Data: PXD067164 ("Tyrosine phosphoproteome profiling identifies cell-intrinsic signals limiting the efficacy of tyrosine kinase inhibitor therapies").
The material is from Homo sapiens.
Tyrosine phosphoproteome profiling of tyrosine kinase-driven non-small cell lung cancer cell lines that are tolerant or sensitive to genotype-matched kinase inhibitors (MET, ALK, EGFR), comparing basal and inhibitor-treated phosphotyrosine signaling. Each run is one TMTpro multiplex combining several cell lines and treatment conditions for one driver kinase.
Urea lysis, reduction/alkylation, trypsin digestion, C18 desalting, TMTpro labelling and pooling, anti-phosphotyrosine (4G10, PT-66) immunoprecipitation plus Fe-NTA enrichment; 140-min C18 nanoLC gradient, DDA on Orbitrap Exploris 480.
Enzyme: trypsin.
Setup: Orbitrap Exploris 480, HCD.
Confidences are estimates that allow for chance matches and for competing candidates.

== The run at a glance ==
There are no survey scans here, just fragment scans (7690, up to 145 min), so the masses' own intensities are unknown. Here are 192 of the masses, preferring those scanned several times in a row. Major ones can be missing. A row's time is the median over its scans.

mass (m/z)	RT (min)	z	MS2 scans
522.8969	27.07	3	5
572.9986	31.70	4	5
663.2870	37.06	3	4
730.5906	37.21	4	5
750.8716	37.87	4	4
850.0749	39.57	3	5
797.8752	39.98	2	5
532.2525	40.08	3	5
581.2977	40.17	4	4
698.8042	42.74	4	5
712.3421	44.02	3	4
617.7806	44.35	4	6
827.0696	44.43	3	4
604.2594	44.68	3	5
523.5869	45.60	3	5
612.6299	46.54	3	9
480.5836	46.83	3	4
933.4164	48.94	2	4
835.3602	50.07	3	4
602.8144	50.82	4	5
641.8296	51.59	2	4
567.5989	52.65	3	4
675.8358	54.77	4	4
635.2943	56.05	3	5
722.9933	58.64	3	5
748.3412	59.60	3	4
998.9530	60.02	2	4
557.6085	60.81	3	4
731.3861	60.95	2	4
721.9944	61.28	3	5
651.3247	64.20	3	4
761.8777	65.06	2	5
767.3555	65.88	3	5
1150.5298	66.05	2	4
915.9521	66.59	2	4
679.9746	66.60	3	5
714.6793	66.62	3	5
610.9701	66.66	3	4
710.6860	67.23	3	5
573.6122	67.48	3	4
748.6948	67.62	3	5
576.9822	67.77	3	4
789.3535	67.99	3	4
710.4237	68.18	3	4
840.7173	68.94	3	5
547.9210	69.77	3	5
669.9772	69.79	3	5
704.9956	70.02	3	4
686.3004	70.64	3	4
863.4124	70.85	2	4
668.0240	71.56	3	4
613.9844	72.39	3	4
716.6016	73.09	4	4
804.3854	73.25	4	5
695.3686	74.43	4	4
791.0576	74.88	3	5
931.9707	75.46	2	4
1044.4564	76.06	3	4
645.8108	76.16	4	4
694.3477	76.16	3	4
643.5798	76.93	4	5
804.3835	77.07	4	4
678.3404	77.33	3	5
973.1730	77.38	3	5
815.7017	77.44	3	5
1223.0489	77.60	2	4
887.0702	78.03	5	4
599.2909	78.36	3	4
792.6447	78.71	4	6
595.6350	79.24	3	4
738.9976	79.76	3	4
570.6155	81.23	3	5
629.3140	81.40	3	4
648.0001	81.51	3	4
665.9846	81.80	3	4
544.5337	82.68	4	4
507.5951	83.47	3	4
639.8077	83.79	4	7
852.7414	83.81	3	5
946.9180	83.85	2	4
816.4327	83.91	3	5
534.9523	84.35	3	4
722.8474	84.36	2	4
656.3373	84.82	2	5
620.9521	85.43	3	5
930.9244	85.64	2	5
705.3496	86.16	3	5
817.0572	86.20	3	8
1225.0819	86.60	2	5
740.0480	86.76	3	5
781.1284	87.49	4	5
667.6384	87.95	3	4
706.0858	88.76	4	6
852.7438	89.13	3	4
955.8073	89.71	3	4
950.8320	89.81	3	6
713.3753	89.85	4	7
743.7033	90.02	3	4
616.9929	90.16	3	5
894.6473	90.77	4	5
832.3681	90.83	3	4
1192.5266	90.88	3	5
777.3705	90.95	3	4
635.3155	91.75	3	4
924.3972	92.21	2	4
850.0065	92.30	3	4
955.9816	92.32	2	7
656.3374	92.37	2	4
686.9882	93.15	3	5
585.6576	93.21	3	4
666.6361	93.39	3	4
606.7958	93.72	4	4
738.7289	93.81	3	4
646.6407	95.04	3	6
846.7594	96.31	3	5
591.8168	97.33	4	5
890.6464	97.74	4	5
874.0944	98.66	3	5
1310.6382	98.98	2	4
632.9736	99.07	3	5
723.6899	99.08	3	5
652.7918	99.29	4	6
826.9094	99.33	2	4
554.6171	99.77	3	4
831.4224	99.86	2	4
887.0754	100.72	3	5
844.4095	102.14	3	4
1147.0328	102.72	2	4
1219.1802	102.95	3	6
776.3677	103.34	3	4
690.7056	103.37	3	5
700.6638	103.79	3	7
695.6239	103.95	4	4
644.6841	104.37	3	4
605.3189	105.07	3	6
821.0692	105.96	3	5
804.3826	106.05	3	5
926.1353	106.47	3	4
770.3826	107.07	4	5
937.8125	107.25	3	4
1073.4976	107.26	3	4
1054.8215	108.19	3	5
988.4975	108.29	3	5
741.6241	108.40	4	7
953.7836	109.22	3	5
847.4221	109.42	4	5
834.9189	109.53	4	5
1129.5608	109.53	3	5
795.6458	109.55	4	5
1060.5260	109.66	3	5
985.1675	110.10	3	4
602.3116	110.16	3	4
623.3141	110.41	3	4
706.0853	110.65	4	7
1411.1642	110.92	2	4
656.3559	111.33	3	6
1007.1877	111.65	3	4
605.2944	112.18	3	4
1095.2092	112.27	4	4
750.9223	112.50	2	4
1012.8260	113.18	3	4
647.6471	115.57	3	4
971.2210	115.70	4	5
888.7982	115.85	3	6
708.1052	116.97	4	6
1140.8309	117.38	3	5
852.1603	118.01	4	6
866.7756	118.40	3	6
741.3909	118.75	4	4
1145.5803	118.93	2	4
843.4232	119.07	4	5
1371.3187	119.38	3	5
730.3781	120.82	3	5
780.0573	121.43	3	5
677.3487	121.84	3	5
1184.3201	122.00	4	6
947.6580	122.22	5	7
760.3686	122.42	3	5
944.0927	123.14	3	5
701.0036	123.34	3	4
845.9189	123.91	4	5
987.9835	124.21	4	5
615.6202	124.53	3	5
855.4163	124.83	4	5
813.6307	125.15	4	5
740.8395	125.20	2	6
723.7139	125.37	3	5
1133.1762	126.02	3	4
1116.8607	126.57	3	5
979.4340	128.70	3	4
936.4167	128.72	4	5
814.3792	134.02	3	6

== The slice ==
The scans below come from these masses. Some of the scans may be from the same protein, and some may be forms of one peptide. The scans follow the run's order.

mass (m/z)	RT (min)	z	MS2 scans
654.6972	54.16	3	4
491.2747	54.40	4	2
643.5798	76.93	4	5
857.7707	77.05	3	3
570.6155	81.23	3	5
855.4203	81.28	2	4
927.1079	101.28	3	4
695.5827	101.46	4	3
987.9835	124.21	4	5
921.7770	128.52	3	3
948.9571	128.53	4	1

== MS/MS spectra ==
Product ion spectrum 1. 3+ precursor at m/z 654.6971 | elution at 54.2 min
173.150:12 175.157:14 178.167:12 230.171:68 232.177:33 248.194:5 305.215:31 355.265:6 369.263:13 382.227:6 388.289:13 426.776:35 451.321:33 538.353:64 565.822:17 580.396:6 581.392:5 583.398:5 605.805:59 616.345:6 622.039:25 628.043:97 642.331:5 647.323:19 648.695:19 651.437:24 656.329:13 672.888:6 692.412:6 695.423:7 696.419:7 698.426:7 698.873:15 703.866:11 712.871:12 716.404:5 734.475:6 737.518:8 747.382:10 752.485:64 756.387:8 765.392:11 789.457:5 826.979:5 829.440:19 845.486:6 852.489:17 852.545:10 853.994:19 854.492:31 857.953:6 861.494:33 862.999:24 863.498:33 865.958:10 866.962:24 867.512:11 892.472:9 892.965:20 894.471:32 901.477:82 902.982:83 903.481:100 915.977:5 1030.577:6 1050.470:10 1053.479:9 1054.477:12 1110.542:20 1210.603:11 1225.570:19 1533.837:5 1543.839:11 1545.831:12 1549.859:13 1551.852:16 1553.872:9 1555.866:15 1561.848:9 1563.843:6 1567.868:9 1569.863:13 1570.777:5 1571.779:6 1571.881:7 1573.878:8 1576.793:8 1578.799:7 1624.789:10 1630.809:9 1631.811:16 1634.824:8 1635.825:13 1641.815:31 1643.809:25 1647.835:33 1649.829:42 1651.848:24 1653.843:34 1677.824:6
Interpreted peaks:
451.321 y1
538.353 y2
651.437 y3
752.485 y4
867.512 y5
1110.542 y6
1225.570 y7
737.518 b1
369.263 b1 2+
852.545 b2
426.776 b2 2+
1210.603 b4
605.805 b4 2+
656.329 b5 2+
712.871 b6 2+
756.387 b7 2+
734.475 y4-H2O
647.323 b5-H2O 2+
703.866 b6-H2O 2+
747.382 b7-H2O 2+
622.039 p-H3PO4 3+
648.695 p-H2O 3+
305.215 cleaved tag
Match: (+304.21)-K(+304.21)DY(+79.97)DTLSK(+304.21)
Match probability: 0.99
From: BAR/IMD domain-containing adapter protein 2-like 1 (BAIAP2L1, Q9UHR4)

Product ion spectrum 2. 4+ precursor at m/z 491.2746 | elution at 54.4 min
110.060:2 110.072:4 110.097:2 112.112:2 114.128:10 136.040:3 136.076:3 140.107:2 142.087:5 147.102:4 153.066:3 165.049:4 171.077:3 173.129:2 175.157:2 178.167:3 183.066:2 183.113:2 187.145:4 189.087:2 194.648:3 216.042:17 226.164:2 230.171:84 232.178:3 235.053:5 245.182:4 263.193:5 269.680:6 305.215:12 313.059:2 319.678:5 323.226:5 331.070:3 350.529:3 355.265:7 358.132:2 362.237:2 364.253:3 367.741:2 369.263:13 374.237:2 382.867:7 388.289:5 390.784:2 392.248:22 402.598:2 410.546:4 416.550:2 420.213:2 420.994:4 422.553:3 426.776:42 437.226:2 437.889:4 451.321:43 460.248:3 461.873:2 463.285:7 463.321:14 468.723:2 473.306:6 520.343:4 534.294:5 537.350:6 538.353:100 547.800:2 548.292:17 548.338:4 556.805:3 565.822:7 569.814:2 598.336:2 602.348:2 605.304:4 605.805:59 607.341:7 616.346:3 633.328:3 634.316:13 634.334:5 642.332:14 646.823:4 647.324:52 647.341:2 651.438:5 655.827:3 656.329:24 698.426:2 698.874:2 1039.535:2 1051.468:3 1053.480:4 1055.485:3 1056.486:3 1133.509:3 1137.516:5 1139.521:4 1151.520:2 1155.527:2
Same neutral mass as scan 1, in a different charge state and at about the same time. Recurring here: that scan's b1 2+, b2 2+, b4 2+, b5 2+, y1, y2 and y3.
Interpreted peaks:
451.321 y1
226.164 y1 2+
538.353 y2
269.680 y2 2+
651.438 y3
369.263 b1 2+
426.776 b2 2+
548.292 b3 2+
605.805 b4 2+
656.329 b5 2+
520.343 y2-H2O
367.741 y4-H2O 2+
647.324 b5-H2O 2+
136.076 imm(Y)
216.042 imm(Y(ph))
305.215 cleaved tag
Match: (+304.21)-K(+304.21)DY(+79.97)DTLSK(+304.21)
Match probability: 0.98
From: BAR/IMD domain-containing adapter protein 2-like 1 (BAIAP2L1, Q9UHR4)

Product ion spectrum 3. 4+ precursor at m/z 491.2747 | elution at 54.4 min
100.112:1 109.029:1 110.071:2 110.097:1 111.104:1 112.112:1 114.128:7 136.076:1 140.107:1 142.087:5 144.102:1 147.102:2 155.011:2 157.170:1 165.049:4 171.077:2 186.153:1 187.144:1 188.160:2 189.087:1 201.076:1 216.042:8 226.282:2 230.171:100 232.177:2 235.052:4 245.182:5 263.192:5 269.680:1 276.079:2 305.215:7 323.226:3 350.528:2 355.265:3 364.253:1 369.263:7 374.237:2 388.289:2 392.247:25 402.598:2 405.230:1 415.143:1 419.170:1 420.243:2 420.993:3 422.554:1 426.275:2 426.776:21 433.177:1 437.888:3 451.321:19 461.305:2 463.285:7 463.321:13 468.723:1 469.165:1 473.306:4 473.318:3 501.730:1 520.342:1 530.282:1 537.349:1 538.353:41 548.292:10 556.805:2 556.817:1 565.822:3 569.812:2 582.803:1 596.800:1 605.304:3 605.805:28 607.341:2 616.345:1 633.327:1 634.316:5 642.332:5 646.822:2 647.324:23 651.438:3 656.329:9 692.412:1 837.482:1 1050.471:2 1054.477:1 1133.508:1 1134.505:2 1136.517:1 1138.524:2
The same neutral mass as scan 1, at another charge and at about the same time. The peaks in common include scan 1's b1 2+, b2 2+, b4 2+, b5 2+, y1, y2 and y3.
Interpreted peaks:
451.321 y1
538.353 y2
269.680 y2 2+
651.438 y3
369.263 b1 2+
426.776 b2 2+
548.292 b3 2+
605.805 b4 2+
656.329 b5 2+
520.342 y2-H2O
596.800 b4-H2O 2+
647.324 b5-H2O 2+
136.076 imm(Y)
216.042 imm(Y(ph))
305.215 cleaved tag
Match: (+304.21)-K(+304.21)DY(+79.97)DTLSK(+304.21)
Match probability: 0.99
From: BAR/IMD domain-containing adapter protein 2-like 1 (BAIAP2L1, Q9UHR4)

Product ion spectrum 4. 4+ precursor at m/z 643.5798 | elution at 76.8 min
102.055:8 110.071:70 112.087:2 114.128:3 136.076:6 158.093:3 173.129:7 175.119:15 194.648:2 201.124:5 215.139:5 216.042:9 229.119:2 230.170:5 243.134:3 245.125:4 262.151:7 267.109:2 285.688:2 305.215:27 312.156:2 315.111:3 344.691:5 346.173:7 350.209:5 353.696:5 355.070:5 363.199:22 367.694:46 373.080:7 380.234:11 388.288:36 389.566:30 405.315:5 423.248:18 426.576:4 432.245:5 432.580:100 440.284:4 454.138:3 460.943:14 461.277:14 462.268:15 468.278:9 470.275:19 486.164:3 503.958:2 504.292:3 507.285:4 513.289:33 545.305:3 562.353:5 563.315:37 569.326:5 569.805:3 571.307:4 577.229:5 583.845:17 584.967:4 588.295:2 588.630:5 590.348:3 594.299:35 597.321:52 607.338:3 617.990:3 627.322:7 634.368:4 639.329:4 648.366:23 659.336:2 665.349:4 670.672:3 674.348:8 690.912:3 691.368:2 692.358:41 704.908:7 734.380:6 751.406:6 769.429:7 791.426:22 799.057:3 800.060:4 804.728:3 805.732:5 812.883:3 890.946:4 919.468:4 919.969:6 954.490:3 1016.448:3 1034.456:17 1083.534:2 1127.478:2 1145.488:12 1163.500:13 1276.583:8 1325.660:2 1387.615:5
Interpreted peaks:
175.119 y1
262.151 y2
363.199 y3
462.268 y4
563.315 y5
692.358 y6
791.426 y7
1034.456 y8
1163.500 y9
1276.583 y10
919.468 y12 2+
468.278 b1
597.321 b2
734.380 b3
367.694 b3 2+
583.845 b4 2+
389.566 b4 3+
648.366 b5 2+
432.580 b5 3+
704.908 b6 2+
470.275 b6 3+
769.429 b7 2+
513.289 b7 3+
890.946 b8 2+
594.299 b8 3+
627.322 b9 3+
158.093 y1-NH3
245.125 y2-NH3
346.173 y3-NH3
545.305 y5-H2O
674.348 y6-H2O
1016.448 y8-H2O
1145.488 y9-H2O
1387.615 y11-H2O
440.284 a1
569.326 a2
639.329 p-NH3 4+
173.129 internal TV-CO
201.124 internal TV
215.139 internal EI-CO
229.119 internal VE
243.134 internal EI
267.109 internal EH
355.070 internal EY(+79.97)-H2O
373.080 internal EY(+79.97)
486.164 internal IEY(+79.97)
562.353 internal K(+304.21)E
102.055 imm(E)
110.071 imm(H)
112.087 imm(R-NH3)
136.076 imm(Y)
216.042 imm(Y(ph))
305.215 cleaved tag
919.969 y12 2+ M+1
Match: (+304.21)-YEHK(+304.21)EIEY(+79.97)VETVTSR
Match probability: 0.99
From: BAR/IMD domain-containing adapter protein 2-like 1 (BAIAP2L1, Q9UHR4)

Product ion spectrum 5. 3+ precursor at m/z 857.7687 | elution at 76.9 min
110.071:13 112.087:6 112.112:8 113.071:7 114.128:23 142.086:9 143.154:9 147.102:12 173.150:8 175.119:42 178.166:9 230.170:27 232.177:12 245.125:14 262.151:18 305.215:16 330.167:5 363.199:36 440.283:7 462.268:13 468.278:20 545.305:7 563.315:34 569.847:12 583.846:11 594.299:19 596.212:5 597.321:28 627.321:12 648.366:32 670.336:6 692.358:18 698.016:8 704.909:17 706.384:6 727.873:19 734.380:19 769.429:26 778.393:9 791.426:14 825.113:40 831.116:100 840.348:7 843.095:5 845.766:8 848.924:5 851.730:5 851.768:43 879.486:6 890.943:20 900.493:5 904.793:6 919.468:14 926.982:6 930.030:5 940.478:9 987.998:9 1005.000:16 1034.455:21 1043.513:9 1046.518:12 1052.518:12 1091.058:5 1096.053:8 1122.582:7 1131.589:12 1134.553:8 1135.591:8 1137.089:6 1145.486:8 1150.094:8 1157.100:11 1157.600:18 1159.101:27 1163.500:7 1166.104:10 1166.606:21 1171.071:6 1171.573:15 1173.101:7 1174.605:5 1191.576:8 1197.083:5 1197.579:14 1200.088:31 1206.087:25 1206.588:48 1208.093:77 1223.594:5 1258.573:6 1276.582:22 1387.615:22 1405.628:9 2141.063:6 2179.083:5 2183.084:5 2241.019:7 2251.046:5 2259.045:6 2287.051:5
Same neutral mass as scan 4, in a different charge state and at about the same time. Shared peaks include that scan's y4, y5, y6, y7, y8, y9, y10 and y12 2+.
Interpreted peaks:
175.119 y1
262.151 y2
363.199 y3
462.268 y4
563.315 y5
692.358 y6
791.426 y7
1034.455 y8
1163.500 y9
1276.582 y10
1405.628 y11
919.468 y12 2+
987.998 y13 2+
1052.518 y14 2+
468.278 b1
597.321 b2
734.380 b3
583.846 b4 2+
648.366 b5 2+
704.909 b6 2+
769.429 b7 2+
890.943 b8 2+
940.478 b9 2+
1005.000 b10 2+
245.125 y2-NH3
545.305 y5-H2O
1145.486 y9-H2O
1258.573 y10-H2O
1387.615 y11-H2O
1043.513 y14-H2O 2+
1046.518 b11-H2O 2+
1096.053 b12-H2O 2+
440.283 a1
706.384 a3
825.113 p-H3PO4 3+
851.768 p-H2O 3+
330.167 internal VET
110.071 imm(H)
112.087 imm(R-NH3)
305.215 cleaved tag
Match: (+304.21)-YEHK(+304.21)EIEY(+79.97)VETVTSR
Match probability: 0.99
From: BAR/IMD domain-containing adapter protein 2-like 1 (BAIAP2L1, Q9UHR4)

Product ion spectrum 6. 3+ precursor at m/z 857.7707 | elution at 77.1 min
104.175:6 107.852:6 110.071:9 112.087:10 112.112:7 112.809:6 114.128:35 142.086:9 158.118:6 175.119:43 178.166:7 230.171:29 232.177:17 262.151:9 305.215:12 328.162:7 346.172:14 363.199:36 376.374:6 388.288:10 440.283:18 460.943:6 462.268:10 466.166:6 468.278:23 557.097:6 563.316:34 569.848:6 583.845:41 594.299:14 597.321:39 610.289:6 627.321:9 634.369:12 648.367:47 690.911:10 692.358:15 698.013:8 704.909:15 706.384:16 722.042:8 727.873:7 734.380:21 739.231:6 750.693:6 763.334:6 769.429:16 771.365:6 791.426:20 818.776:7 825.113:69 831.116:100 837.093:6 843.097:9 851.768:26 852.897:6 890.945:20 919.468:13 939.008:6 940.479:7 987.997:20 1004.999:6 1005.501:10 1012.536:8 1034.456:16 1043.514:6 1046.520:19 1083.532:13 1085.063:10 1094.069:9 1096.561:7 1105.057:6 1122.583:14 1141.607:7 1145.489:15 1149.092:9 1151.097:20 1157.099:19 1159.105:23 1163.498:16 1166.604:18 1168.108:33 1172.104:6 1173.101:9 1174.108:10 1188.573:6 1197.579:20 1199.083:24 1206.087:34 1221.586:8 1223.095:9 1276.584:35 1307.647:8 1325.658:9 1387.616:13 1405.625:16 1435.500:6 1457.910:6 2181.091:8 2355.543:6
Same neutral mass as scan 4, at another charge and at about the same time. Recurring here: scan 4's y4, y5, y6, y7, y8, y9, y10 and y12 2+.
Interpreted peaks:
175.119 y1
262.151 y2
363.199 y3
462.268 y4
563.316 y5
692.358 y6
791.426 y7
1034.456 y8
1163.498 y9
1276.584 y10
1405.625 y11
919.468 y12 2+
987.997 y13 2+
468.278 b1
597.321 b2
734.380 b3
583.845 b4 2+
648.367 b5 2+
704.909 b6 2+
769.429 b7 2+
890.945 b8 2+
940.479 b9 2+
1004.999 b10 2+
1105.057 b12 2+
346.172 y3-NH3
1145.489 y9-H2O
1387.616 y11-H2O
1043.514 y14-H2O 2+
1046.520 b11-H2O 2+
440.283 a1
706.384 a3
825.113 p-H3PO4 3+
851.768 p-H2O 3+
110.071 imm(H)
112.087 imm(R-NH3)
305.215 cleaved tag
1005.501 b10 2+ M+1
Match: (+304.21)-YEHK(+304.21)EIEY(+79.97)VETVTSR
Match probability: 0.99
From: BAR/IMD domain-containing adapter protein 2-like 1 (BAIAP2L1, Q9UHR4)

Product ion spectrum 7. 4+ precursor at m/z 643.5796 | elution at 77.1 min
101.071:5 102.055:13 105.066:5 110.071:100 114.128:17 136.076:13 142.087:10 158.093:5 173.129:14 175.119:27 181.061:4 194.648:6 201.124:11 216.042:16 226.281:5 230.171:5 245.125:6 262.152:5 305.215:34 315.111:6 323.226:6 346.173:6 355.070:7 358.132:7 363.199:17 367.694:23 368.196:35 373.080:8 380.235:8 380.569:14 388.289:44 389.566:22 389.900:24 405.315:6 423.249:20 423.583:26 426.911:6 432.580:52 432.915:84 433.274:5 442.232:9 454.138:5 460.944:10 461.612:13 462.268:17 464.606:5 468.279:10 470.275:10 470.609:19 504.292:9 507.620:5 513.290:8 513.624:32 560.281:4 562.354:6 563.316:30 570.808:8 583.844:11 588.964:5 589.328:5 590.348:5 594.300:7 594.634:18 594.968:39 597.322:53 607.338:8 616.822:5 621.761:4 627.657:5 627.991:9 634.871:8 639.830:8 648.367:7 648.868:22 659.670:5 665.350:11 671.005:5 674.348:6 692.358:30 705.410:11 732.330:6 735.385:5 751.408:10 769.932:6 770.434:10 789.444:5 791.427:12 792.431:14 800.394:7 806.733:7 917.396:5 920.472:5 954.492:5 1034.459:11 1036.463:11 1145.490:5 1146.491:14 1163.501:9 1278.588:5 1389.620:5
Same precursor as scan 4 and at about the same time. Recurring here: that scan's y2, y3, y4, y5, y6, y7, y8 and y9.
Interpreted peaks:
175.119 y1
262.152 y2
363.199 y3
462.268 y4
563.316 y5
692.358 y6
791.427 y7
1034.459 y8
1163.501 y9
468.279 b1
597.322 b2
367.694 b3 2+
583.844 b4 2+
389.566 b4 3+
648.367 b5 2+
432.580 b5 3+
470.275 b6 3+
513.290 b7 3+
594.300 b8 3+
158.093 y1-NH3
245.125 y2-NH3
346.173 y3-NH3
674.348 y6-H2O
1145.490 y9-H2O
102.055 imm(E)
110.071 imm(H)
136.076 imm(Y)
216.042 imm(Y(ph))
305.215 cleaved tag
389.900 b4 3+ M+1
Match: (+304.21)-YEHK(+304.21)EIEY(+79.97)VETVTSR
Match probability: 0.99
From: BAR/IMD domain-containing adapter protein 2-like 1 (BAIAP2L1, Q9UHR4)

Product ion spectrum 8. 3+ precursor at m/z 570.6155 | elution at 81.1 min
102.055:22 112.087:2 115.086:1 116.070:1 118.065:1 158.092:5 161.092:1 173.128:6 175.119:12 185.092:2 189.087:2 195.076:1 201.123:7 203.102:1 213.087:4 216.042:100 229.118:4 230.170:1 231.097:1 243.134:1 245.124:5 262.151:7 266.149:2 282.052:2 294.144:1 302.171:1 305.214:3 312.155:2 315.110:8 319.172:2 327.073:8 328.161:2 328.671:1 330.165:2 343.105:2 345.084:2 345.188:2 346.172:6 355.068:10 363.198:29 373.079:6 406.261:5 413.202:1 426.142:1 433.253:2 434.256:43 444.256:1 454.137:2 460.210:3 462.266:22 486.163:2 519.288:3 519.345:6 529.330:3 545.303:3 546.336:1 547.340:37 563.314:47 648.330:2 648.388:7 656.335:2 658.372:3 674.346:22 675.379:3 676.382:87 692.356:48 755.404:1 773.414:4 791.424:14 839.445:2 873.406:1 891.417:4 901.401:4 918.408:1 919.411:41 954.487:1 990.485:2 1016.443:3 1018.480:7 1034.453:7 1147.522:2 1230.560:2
Relative to scan 5, this peptide measures about 861.46 Da lighter. Shared peaks include scan 5's y1, y2, y3, y4, y5, y6, y7 and y8.
Interpreted peaks:
175.119 y1
262.151 y2
363.198 y3
462.266 y4
563.314 y5
692.356 y6
791.424 y7
1034.453 y8
434.256 b1
547.340 b2
676.382 b3
919.411 b4
1018.480 b5
1147.522 b6
158.092 y1-NH3
245.124 y2-NH3
345.188 y3-H2O
346.172 y3-NH3
444.256 y4-H2O
545.303 y5-H2O
674.346 y6-H2O
773.414 y7-H2O
1016.443 y8-H2O
529.330 b2-H2O
658.372 b3-H2O
901.401 b4-H2O
1230.560 b7-H2O
406.261 a1
519.345 a2
648.388 a3
891.417 a4
990.485 a5
161.092 internal TS-CO
173.128 internal TV-CO
189.087 internal TS
201.123 internal TV
203.102 internal ET-CO
213.087 internal ET-H2O
229.118 internal VE
231.097 internal ET
243.134 internal IE
302.171 internal TVT
312.155 internal VET-H2O
315.110 internal Y(+79.97)V-CO
330.165 internal VET
343.105 internal Y(+79.97)V
345.084 internal EY(+79.97)-CO
355.068 internal EY(+79.97)-H2O
373.079 internal EY(+79.97)
486.163 internal IEY(+79.97)
102.055 imm(E)
112.087 imm(R-NH3)
216.042 imm(Y(ph))
305.214 cleaved tag
Match: (+304.21)-EIEY(+79.97)VETVTSR
Match probability: 0.99
From: BAR/IMD domain-containing adapter protein 2-like 1 (BAIAP2L1, Q9UHR4)

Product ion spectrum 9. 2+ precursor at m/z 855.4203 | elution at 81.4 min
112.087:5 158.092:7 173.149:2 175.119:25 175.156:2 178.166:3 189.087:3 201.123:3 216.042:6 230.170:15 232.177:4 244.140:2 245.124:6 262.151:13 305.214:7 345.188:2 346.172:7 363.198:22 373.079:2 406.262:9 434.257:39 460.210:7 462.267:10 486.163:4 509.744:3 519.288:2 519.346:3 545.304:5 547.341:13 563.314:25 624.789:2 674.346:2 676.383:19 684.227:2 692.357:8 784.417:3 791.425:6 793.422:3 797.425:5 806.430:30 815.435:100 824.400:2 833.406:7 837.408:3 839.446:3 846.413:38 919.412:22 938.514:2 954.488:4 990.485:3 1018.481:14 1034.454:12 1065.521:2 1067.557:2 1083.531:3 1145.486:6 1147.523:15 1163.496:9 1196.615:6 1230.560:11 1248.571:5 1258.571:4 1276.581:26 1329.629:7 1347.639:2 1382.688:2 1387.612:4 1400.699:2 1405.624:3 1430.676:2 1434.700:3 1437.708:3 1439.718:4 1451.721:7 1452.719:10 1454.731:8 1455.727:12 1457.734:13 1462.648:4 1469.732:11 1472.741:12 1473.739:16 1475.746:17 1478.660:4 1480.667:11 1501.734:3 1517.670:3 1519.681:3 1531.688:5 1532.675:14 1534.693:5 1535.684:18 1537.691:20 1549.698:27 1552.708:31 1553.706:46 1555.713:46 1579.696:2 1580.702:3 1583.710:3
The same neutral mass as scan 8, in a different charge state and at about the same time. Shared peaks include that scan's y1, y2, y3, y4, y5, y6, y7 and y8.
Interpreted peaks:
175.119 y1
262.151 y2
363.198 y3
462.267 y4
563.314 y5
692.357 y6
791.425 y7
1034.454 y8
1163.496 y9
1276.581 y10
434.257 b1
547.341 b2
676.383 b3
919.412 b4
1018.481 b5
1147.523 b6
1248.571 b7
1347.639 b8
158.092 y1-NH3
244.140 y2-H2O
245.124 y2-NH3
345.188 y3-H2O
346.172 y3-NH3
545.304 y5-H2O
674.346 y6-H2O
1145.486 y9-H2O
1258.571 y10-H2O
1230.560 b7-H2O
1329.629 b8-H2O
1430.676 b9-H2O
406.262 a1
519.346 a2
990.485 a5
806.430 p-H3PO4 2+
846.413 p-H2O 2+
189.087 internal TS
201.123 internal TV
373.079 internal EY(+79.97)
486.163 internal IEY(+79.97)
112.087 imm(R-NH3)
216.042 imm(Y(ph))
305.214 cleaved tag
Match: (+304.21)-EIEY(+79.97)VETVTSR
Match probability: 0.99
From: BAR/IMD domain-containing adapter protein 2-like 1 (BAIAP2L1, Q9UHR4)

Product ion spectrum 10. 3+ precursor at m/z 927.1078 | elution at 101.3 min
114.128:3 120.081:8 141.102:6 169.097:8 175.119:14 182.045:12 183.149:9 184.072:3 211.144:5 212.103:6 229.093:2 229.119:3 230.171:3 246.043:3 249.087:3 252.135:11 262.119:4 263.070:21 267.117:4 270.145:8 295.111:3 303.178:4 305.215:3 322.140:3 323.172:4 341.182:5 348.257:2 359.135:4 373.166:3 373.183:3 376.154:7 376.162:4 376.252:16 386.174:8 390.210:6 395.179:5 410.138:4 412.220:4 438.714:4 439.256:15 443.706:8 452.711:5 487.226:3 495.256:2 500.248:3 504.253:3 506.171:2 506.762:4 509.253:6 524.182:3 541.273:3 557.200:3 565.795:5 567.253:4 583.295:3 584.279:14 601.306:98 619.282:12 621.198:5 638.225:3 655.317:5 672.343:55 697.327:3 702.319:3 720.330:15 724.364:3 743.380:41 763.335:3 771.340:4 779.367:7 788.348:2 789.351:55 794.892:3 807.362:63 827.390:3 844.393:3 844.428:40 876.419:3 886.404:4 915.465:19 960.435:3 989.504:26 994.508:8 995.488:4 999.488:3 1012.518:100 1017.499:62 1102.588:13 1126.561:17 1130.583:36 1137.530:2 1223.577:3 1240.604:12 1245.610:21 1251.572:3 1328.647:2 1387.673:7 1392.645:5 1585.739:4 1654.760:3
Interpreted peaks:
175.119 y1
303.178 y2
390.210 y3
504.253 y4
601.306 y5
672.343 y6
743.380 y7
844.428 y8
915.465 y9
1012.518 y10
506.762 y10 2+
1126.561 y11
1240.604 y12
1387.673 y13
376.252 b1
619.282 b2
720.330 b3
807.362 b4
1017.499 b6
1130.583 b7
1245.610 b8
1392.645 b9
373.183 y3-NH3
487.226 y4-NH3
583.295 y5-H2O
584.279 y5-NH3
655.317 y6-NH3
994.508 y10-H2O
995.488 y10-NH3
1223.577 y12-NH3
1585.739 y15-CH4SO
702.319 b3-H2O
789.351 b4-H2O
886.404 b5-H2O
999.488 b6-H2O
1328.647 b9-CH4SO
348.257 a1
779.367 a4
989.504 a6
1102.588 a7
141.102 internal PA-CO
169.097 internal PA
183.149 internal PL-CO
211.144 internal PL
212.103 internal NP
229.093 internal NN
229.119 internal ID
252.135 internal PAT-H2O
262.119 internal FN
263.070 internal DM(+15.99)
267.117 internal M(+15.99)F-CO
270.145 internal PAT
295.111 internal M(+15.99)F
341.182 internal PATA
376.154 internal IDM(+15.99)
376.162 internal FNN
410.138 internal DM(+15.99)F
412.220 internal PATAA
439.256 internal PLID
524.182 internal DM(+15.99)FN
120.081 imm(F)
305.215 cleaved tag
Match: (+304.21)-AY(+79.97)TSPLIDM(+15.99)FNNPATAAPNSQR
Match probability: 0.99
From: BAR/IMD domain-containing adapter protein 2-like 1 (BAIAP2L1, Q9UHR4)

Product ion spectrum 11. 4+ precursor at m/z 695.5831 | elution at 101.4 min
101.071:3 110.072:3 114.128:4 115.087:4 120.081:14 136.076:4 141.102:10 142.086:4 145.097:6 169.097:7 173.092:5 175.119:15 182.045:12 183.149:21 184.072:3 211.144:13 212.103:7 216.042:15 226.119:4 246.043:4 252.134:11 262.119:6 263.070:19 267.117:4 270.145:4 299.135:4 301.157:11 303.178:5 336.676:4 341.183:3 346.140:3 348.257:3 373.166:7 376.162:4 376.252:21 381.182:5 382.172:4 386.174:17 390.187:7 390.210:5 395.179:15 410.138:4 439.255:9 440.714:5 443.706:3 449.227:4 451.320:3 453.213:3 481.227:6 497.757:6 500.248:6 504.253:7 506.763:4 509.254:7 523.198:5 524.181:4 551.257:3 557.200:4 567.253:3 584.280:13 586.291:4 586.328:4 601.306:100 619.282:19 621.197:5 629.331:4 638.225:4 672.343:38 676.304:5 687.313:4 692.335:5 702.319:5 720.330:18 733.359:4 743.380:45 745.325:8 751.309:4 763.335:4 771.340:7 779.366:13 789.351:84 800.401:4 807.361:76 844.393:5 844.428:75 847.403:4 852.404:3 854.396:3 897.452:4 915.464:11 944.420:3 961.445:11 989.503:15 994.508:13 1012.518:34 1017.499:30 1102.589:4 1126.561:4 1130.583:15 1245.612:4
The same neutral mass as scan 10, at another charge and at about the same time. Shared peaks include that scan's y5, y6, y7, y8, y9, y10, y10 2+ and y11.
Interpreted peaks:
175.119 y1
303.178 y2
390.210 y3
504.253 y4
601.306 y5
301.157 y5 2+
672.343 y6
336.676 y6 2+
743.380 y7
844.428 y8
915.464 y9
1012.518 y10
506.763 y10 2+
1126.561 y11
376.252 b1
619.282 b2
720.330 b3
807.361 b4
1017.499 b6
1130.583 b7
1245.612 b8
584.280 y5-NH3
897.452 y9-H2O
449.227 y9-H2O 2+
994.508 y10-H2O
497.757 y10-H2O 2+
702.319 b3-H2O
789.351 b4-H2O
348.257 a1
692.335 a3
779.366 a4
989.503 a6
1102.589 a7
141.102 internal PA-CO
145.097 internal AT-CO
169.097 internal PA
173.092 internal AT
183.149 internal PL-CO
211.144 internal PL
212.103 internal NP
252.134 internal PAT-H2O
262.119 internal FN
263.070 internal DM(+15.99)
270.145 internal PAT
299.135 internal PNS
341.183 internal PATA
376.162 internal FNN
410.138 internal DM(+15.99)F
439.255 internal PLID
523.198 internal M(+15.99)FNN
524.181 internal DM(+15.99)FN
586.291 internal PLIDM(+15.99)
733.359 internal PLIDM(+15.99)F
101.071 imm(Q)
120.081 imm(F)
136.076 imm(Y)
216.042 imm(Y(ph))
Match: (+304.21)-AY(+79.97)TSPLIDM(+15.99)FNNPATAAPNSQR
Match probability: 0.99
From: BAR/IMD domain-containing adapter protein 2-like 1 (BAIAP2L1, Q9UHR4)

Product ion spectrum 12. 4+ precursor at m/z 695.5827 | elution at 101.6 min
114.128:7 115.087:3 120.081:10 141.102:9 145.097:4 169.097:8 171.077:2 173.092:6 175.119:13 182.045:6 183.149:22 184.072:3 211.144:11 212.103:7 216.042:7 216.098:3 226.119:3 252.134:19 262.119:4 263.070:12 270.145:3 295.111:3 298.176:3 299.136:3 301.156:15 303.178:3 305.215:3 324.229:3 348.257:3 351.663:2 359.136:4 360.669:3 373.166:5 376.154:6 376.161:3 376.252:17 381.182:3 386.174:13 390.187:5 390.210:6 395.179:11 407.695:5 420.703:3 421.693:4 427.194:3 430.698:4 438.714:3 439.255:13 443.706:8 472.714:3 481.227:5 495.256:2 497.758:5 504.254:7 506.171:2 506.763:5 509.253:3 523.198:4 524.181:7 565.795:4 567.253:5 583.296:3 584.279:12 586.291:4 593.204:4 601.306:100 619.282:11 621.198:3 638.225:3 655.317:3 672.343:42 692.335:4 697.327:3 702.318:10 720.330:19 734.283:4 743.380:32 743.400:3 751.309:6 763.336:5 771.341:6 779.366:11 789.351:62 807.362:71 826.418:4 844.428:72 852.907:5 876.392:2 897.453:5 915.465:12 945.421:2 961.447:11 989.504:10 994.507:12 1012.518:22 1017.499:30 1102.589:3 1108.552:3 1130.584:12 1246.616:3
The same neutral mass as scan 10, in a different charge state and at about the same time. Shared peaks include scan 10's y4, y5, y6, y7, y8, y9, y10 and y10 2+.
Interpreted peaks:
175.119 y1
303.178 y2
390.210 y3
504.254 y4
601.306 y5
301.156 y5 2+
672.343 y6
743.380 y7
844.428 y8
915.465 y9
1012.518 y10
506.763 y10 2+
376.252 b1
619.282 b2
720.330 b3
807.362 b4
1017.499 b6
1130.584 b7
583.296 y5-H2O
584.279 y5-NH3
655.317 y6-NH3
826.418 y8-H2O
897.453 y9-H2O
994.507 y10-H2O
497.758 y10-H2O 2+
1108.552 y11-H2O
702.318 b3-H2O
789.351 b4-H2O
348.257 a1
692.335 a3
779.366 a4
989.504 a6
1102.589 a7
141.102 internal PA-CO
145.097 internal AT-CO
169.097 internal PA
173.092 internal AT
183.149 internal PL-CO
211.144 internal PL
212.103 internal NP
216.098 internal SQ
252.134 internal PAT-H2O
262.119 internal FN
263.070 internal DM(+15.99)
270.145 internal PAT
295.111 internal M(+15.99)F
298.176 internal SPL
299.136 internal PNS
324.229 internal PLI
376.154 internal IDM(+15.99)
376.161 internal FNN
427.194 internal PNSQ
439.255 internal PLID
523.198 internal M(+15.99)FNN
524.181 internal DM(+15.99)FN
586.291 internal PLIDM(+15.99)
120.081 imm(F)
216.042 imm(Y(ph))
305.215 cleaved tag
Match: (+304.21)-AY(+79.97)TSPLIDM(+15.99)FNNPATAAPNSQR
Match probability: 0.99
From: BAR/IMD domain-containing adapter protein 2-like 1 (BAIAP2L1, Q9UHR4)

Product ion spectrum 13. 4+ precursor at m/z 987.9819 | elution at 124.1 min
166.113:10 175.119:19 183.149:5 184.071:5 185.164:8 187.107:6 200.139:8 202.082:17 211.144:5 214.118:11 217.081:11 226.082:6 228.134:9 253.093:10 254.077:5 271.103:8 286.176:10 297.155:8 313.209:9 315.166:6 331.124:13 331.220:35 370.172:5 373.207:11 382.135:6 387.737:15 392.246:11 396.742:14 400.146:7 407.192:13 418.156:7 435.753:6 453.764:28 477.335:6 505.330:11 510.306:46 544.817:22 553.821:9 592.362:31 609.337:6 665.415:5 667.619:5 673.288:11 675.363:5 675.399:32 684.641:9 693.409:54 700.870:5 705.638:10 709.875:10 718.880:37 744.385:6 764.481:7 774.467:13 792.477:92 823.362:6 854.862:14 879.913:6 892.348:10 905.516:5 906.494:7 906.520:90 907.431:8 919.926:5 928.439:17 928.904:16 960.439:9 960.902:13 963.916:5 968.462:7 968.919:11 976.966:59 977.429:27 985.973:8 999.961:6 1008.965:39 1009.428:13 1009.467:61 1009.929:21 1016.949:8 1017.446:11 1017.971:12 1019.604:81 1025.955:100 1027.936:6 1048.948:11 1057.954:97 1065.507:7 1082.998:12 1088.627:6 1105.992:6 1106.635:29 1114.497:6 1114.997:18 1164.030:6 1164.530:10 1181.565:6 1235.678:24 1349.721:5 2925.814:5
Interpreted peaks:
175.119 y1
331.220 y2
166.113 y2 2+
854.862 y14 2+
960.902 y16 2+
1009.428 y17 2+
673.288 y17 3+
1057.954 y18 2+
705.638 y18 3+
1114.497 y19 2+
1164.030 y20 2+
392.246 b1
505.330 b2
592.362 b3
693.409 b4
792.477 b5
906.520 b6
1019.604 b7
1106.635 b8
1235.678 b9
1349.721 b10
313.209 y2-H2O
928.904 y16-CH4SO 2+
960.439 y17-H3PO4 2+
977.429 y17-CH4SO 2+
1008.965 y18-H3PO4 2+
1025.955 y18-CH4SO 2+
1048.948 y18-H2O 2+
1065.507 y19-H3PO4 2+
1105.992 y19-NH3 2+
675.399 b4-H2O
774.467 b5-H2O
1088.627 b8-H2O
477.335 a2
665.415 a4
764.481 a5
183.149 internal IP-CO
184.071 internal NS-H2O
187.107 internal SV
200.139 internal NL-CO
202.082 internal NS
211.144 internal IP
214.118 internal VN
217.081 internal SE
228.134 internal NL
286.176 internal SVV
297.155 internal TVN-H2O
315.166 internal TVN
331.124 internal SEN
373.207 internal SSVV
407.192 internal PPPD
418.156 internal SENS
1009.467 y18-H3PO4 2+ M+1
1009.929 y17 2+ M+1
1164.530 y20 2+ M+1
Match: (+304.21)-SISTVNLSENSSVVIPPPDYLEC(+57.02)LS(+79.97)M(+15.99)GAAADRR
Match probability: 0.85
Other possibilities: (+304.21)-SISTVNLSENSSVVIPPPDY(+79.97)LEC(+57.02)LSM(+15.99)GAAADRR, 0.15
From: BAR/IMD domain-containing adapter protein 2-like 1 (BAIAP2L1, Q9UHR4)

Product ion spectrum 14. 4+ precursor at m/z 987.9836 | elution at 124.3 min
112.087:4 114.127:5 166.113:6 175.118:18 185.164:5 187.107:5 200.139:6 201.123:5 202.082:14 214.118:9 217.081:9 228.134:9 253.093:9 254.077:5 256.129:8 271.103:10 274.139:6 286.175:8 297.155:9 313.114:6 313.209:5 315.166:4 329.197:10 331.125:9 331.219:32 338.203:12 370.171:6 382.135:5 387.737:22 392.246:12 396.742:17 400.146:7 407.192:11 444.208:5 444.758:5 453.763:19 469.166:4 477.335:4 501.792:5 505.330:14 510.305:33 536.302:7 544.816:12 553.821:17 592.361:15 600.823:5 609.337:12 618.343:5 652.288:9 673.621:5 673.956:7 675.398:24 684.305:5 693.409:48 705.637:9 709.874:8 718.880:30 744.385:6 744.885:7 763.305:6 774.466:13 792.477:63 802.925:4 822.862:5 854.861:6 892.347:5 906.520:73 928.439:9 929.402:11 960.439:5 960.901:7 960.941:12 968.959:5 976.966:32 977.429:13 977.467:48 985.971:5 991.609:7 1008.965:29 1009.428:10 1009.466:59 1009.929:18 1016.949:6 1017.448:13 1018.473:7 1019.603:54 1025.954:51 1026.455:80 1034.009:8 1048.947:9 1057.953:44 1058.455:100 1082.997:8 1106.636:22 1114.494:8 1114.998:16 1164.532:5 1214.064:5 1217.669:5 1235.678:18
The same precursor as scan 13 and at about the same time. A modification may sit on another residue here, which would move the fragments between the two sites. The peaks in common include that scan's y2, y2 2+, y14 2+, y16 2+, y17 2+, y18 2+, y18 3+ and y19 2+.
Interpreted peaks:
175.118 y1
331.219 y2
166.113 y2 2+
854.861 y14 2+
960.901 y16 2+
1009.428 y17 2+
1057.953 y18 2+
705.637 y18 3+
1114.494 y19 2+
977.429 y26 3+
392.246 b1
505.330 b2
592.361 b3
693.409 b4
792.477 b5
906.520 b6
1019.603 b7
1106.636 b8
1235.678 b9
313.209 y2-H2O
822.862 y14-CH4SO 2+
1025.954 y18-CH4SO 2+
1048.947 y18-H2O 2+
675.398 b4-H2O
774.466 b5-H2O
1217.669 b9-H2O
477.335 a2
991.609 a7
214.118 internal AAA
256.129 internal SSV-H2O
274.139 internal SSV
286.175 internal SVV
297.155 internal TVN-H2O
313.114 internal SEN-H2O
315.166 internal TVN
331.125 internal SEN
407.192 internal PPPD
444.208 internal NLSE
763.305 internal PPPDY(+79.97)L
112.087 imm(R-NH3)
1009.929 y17 2+ M+1
1026.455 y18-CH4SO 2+ M+1
1058.455 y18 2+ M+1
1114.998 y19 2+ M+1
Match: (+304.21)-SISTVNLSENSSVVIPPPDY(+79.97)LEC(+57.02)LSM(+15.99)GAAADRR
Match probability: 0.75
Other possibilities: (+304.21)-SISTVNLSENSSVVIPPPDYLEC(+57.02)LS(+79.97)M(+15.99)GAAADRR, 0.25
From: BAR/IMD domain-containing adapter protein 2-like 1 (BAIAP2L1, Q9UHR4)

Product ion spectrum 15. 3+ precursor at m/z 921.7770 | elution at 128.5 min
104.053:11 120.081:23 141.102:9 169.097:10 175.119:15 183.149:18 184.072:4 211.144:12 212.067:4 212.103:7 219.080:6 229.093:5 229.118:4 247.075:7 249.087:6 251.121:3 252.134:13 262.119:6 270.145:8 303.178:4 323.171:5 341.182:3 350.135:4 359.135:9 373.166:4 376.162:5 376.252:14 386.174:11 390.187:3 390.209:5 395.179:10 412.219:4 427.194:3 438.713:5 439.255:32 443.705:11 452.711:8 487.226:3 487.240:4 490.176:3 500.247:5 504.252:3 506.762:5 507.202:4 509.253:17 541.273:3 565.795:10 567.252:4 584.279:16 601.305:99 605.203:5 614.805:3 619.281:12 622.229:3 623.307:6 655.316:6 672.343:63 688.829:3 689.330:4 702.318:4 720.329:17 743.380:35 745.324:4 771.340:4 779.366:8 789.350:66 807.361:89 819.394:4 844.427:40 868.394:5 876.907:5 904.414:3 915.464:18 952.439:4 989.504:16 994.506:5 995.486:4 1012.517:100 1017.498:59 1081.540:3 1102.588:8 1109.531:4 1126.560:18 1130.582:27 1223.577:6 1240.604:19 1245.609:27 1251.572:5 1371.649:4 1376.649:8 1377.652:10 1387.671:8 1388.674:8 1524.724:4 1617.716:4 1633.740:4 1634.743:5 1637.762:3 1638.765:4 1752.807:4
Compared with scan 10, this peptide measures about 15.99 Da lighter. The peaks in common include that scan's y7, y8, y9, y10, y10 2+, y11, y12 and y13. Shifted by that mass: that scan's b9 to 1376.649.
Interpreted peaks:
175.119 y1
303.178 y2
390.209 y3
504.252 y4
601.305 y5
672.343 y6
743.380 y7
844.427 y8
915.464 y9
1012.517 y10
506.762 y10 2+
1126.560 y11
1240.604 y12
1387.671 y13
1633.740 y15
376.252 b1
619.281 b2
720.329 b3
807.361 b4
904.414 b5
1017.498 b6
1130.582 b7
1245.609 b8
1376.649 b9
1637.762 b11
487.226 y4-NH3
584.279 y5-NH3
655.316 y6-NH3
994.506 y10-H2O
995.486 y10-NH3
1109.531 y11-NH3
1223.577 y12-NH3
702.318 b3-H2O
789.350 b4-H2O
779.366 a4
989.504 a6
1102.588 a7
141.102 internal PA-CO
169.097 internal PA
183.149 internal PL-CO
211.144 internal PL
212.103 internal NP
219.080 internal DM-CO
229.093 internal NN
229.118 internal ID
247.075 internal DM
252.134 internal PAT-H2O
262.119 internal FN
270.145 internal PAT
341.182 internal PATA
376.162 internal FNN
412.219 internal PATAA
427.194 internal PNSQ
439.255 internal PLID
507.202 internal MFNN
104.053 imm(M)
120.081 imm(F)
1377.652 b9 M+1
1388.674 y13 M+1
1634.743 y15 M+1
1638.765 b11 M+1
Match: (+304.21)-AY(+79.97)TSPLIDMFNNPATAAPNSQR
Match probability: 0.99
From: BAR/IMD domain-containing adapter protein 2-like 1 (BAIAP2L1, Q9UHR4)

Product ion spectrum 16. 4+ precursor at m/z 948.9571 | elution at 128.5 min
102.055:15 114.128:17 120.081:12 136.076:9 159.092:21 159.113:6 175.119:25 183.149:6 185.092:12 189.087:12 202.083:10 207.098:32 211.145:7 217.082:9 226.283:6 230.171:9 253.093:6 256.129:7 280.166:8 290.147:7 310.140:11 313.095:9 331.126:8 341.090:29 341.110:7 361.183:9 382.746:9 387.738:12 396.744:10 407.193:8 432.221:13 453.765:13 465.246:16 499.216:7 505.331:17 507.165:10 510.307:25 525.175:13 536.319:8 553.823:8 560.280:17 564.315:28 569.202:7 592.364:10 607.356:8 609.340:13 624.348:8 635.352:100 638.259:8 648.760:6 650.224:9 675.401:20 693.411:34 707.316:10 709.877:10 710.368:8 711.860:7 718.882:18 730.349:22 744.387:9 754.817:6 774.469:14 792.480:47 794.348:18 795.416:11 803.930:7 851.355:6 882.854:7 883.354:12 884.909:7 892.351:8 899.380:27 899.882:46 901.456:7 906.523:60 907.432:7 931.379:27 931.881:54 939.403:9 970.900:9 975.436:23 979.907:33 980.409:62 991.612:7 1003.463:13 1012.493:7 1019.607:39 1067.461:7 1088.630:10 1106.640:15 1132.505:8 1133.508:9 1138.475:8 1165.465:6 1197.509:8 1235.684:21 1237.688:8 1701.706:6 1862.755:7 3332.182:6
Compared with scan 13, this peptide measures about 156.10 Da lighter. Shared peaks include that scan's b3, b4, b5, b6, b7, b8, b9 and y1. Shifted by that mass, divided by the ion's charge: scan 13's y16 2+ to 882.854 (y15 2+ here), y17 2+ to 931.379 (y16 2+ here), y18 2+ to 979.907 (y17 2+ here).
Interpreted peaks:
175.119 y1
290.147 y2
361.183 y3
432.221 y4
560.280 y6
707.316 y7
794.348 y8
907.432 y9
1067.461 y10
882.854 y15 2+
931.379 y16 2+
979.907 y17 2+
505.331 b2
592.364 b3
693.411 b4
792.480 b5
906.523 b6
1019.607 b7
1106.640 b8
1235.684 b9
730.349 y8-CH4SO
1003.463 y10-CH4SO
1132.505 y11-CH4SO
899.380 y16-CH4SO 2+
970.900 y17-H2O 2+
675.401 b4-H2O
774.469 b5-H2O
1088.630 b8-H2O
991.612 a7
310.140 internal PPD
331.126 internal SEN
407.193 internal PPPD
569.202 internal PDY(+79.97)L
650.224 internal PPPDY(+79.97)
102.055 imm(E)
136.076 imm(Y)
883.354 y15 2+ M+1
899.882 y16-CH4SO 2+ M+1
931.881 y16 2+ M+1
980.409 y17 2+ M+1
1133.508 y11-CH4SO M+1
Match: (+304.21)-SISTVNLSENSSVVIPPPDY(+79.97)LEC(+57.02)LSM(+15.99)GAAADR
Match probability: 0.99
From: BAR/IMD domain-containing adapter protein 2-like 1 (BAIAP2L1, Q9UHR4)

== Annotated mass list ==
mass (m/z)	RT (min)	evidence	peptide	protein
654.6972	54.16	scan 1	(+304.21)-K(+304.21)DY(+79.97)DTLSK(+304.21)	BAIAP2L1
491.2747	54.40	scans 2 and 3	(+304.21)-K(+304.21)DY(+79.97)DTLSK(+304.21)	BAIAP2L1
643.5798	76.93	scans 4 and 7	(+304.21)-YEHK(+304.21)EIEY(+79.97)VETVTSR	BAIAP2L1
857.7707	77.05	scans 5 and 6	(+304.21)-YEHK(+304.21)EIEY(+79.97)VETVTSR	BAIAP2L1
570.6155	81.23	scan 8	(+304.21)-EIEY(+79.97)VETVTSR	BAIAP2L1
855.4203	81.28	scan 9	(+304.21)-EIEY(+79.97)VETVTSR	BAIAP2L1
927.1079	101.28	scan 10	(+304.21)-AY(+79.97)TSPLIDM(+15.99)FNNPATAAPNSQR	BAIAP2L1
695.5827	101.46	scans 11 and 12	(+304.21)-AY(+79.97)TSPLIDM(+15.99)FNNPATAAPNSQR	BAIAP2L1
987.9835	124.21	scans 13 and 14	(+304.21)-SISTVNLSENSSVVIPPPDYLEC(+57.02)LS(+79.97)M(+15.99)GAAADRR (site uncertain)	BAIAP2L1
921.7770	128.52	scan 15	(+304.21)-AY(+79.97)TSPLIDMFNNPATAAPNSQR	BAIAP2L1
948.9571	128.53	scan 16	(+304.21)-SISTVNLSENSSVVIPPPDY(+79.97)LEC(+57.02)LSM(+15.99)GAAADR	BAIAP2L1

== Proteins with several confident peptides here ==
- Scans 1, 2, 3, 4, 5, 6, 7, 8, 9, 10, 11, 12, 13, 14, 15 and 16: 6 peptides of BAR/IMD domain-containing adapter protein 2-like 1 (BAIAP2L1, Q9UHR4). These scans cover residues 156-170, 272-279, 292-313 and 420-452 of its 511 residues.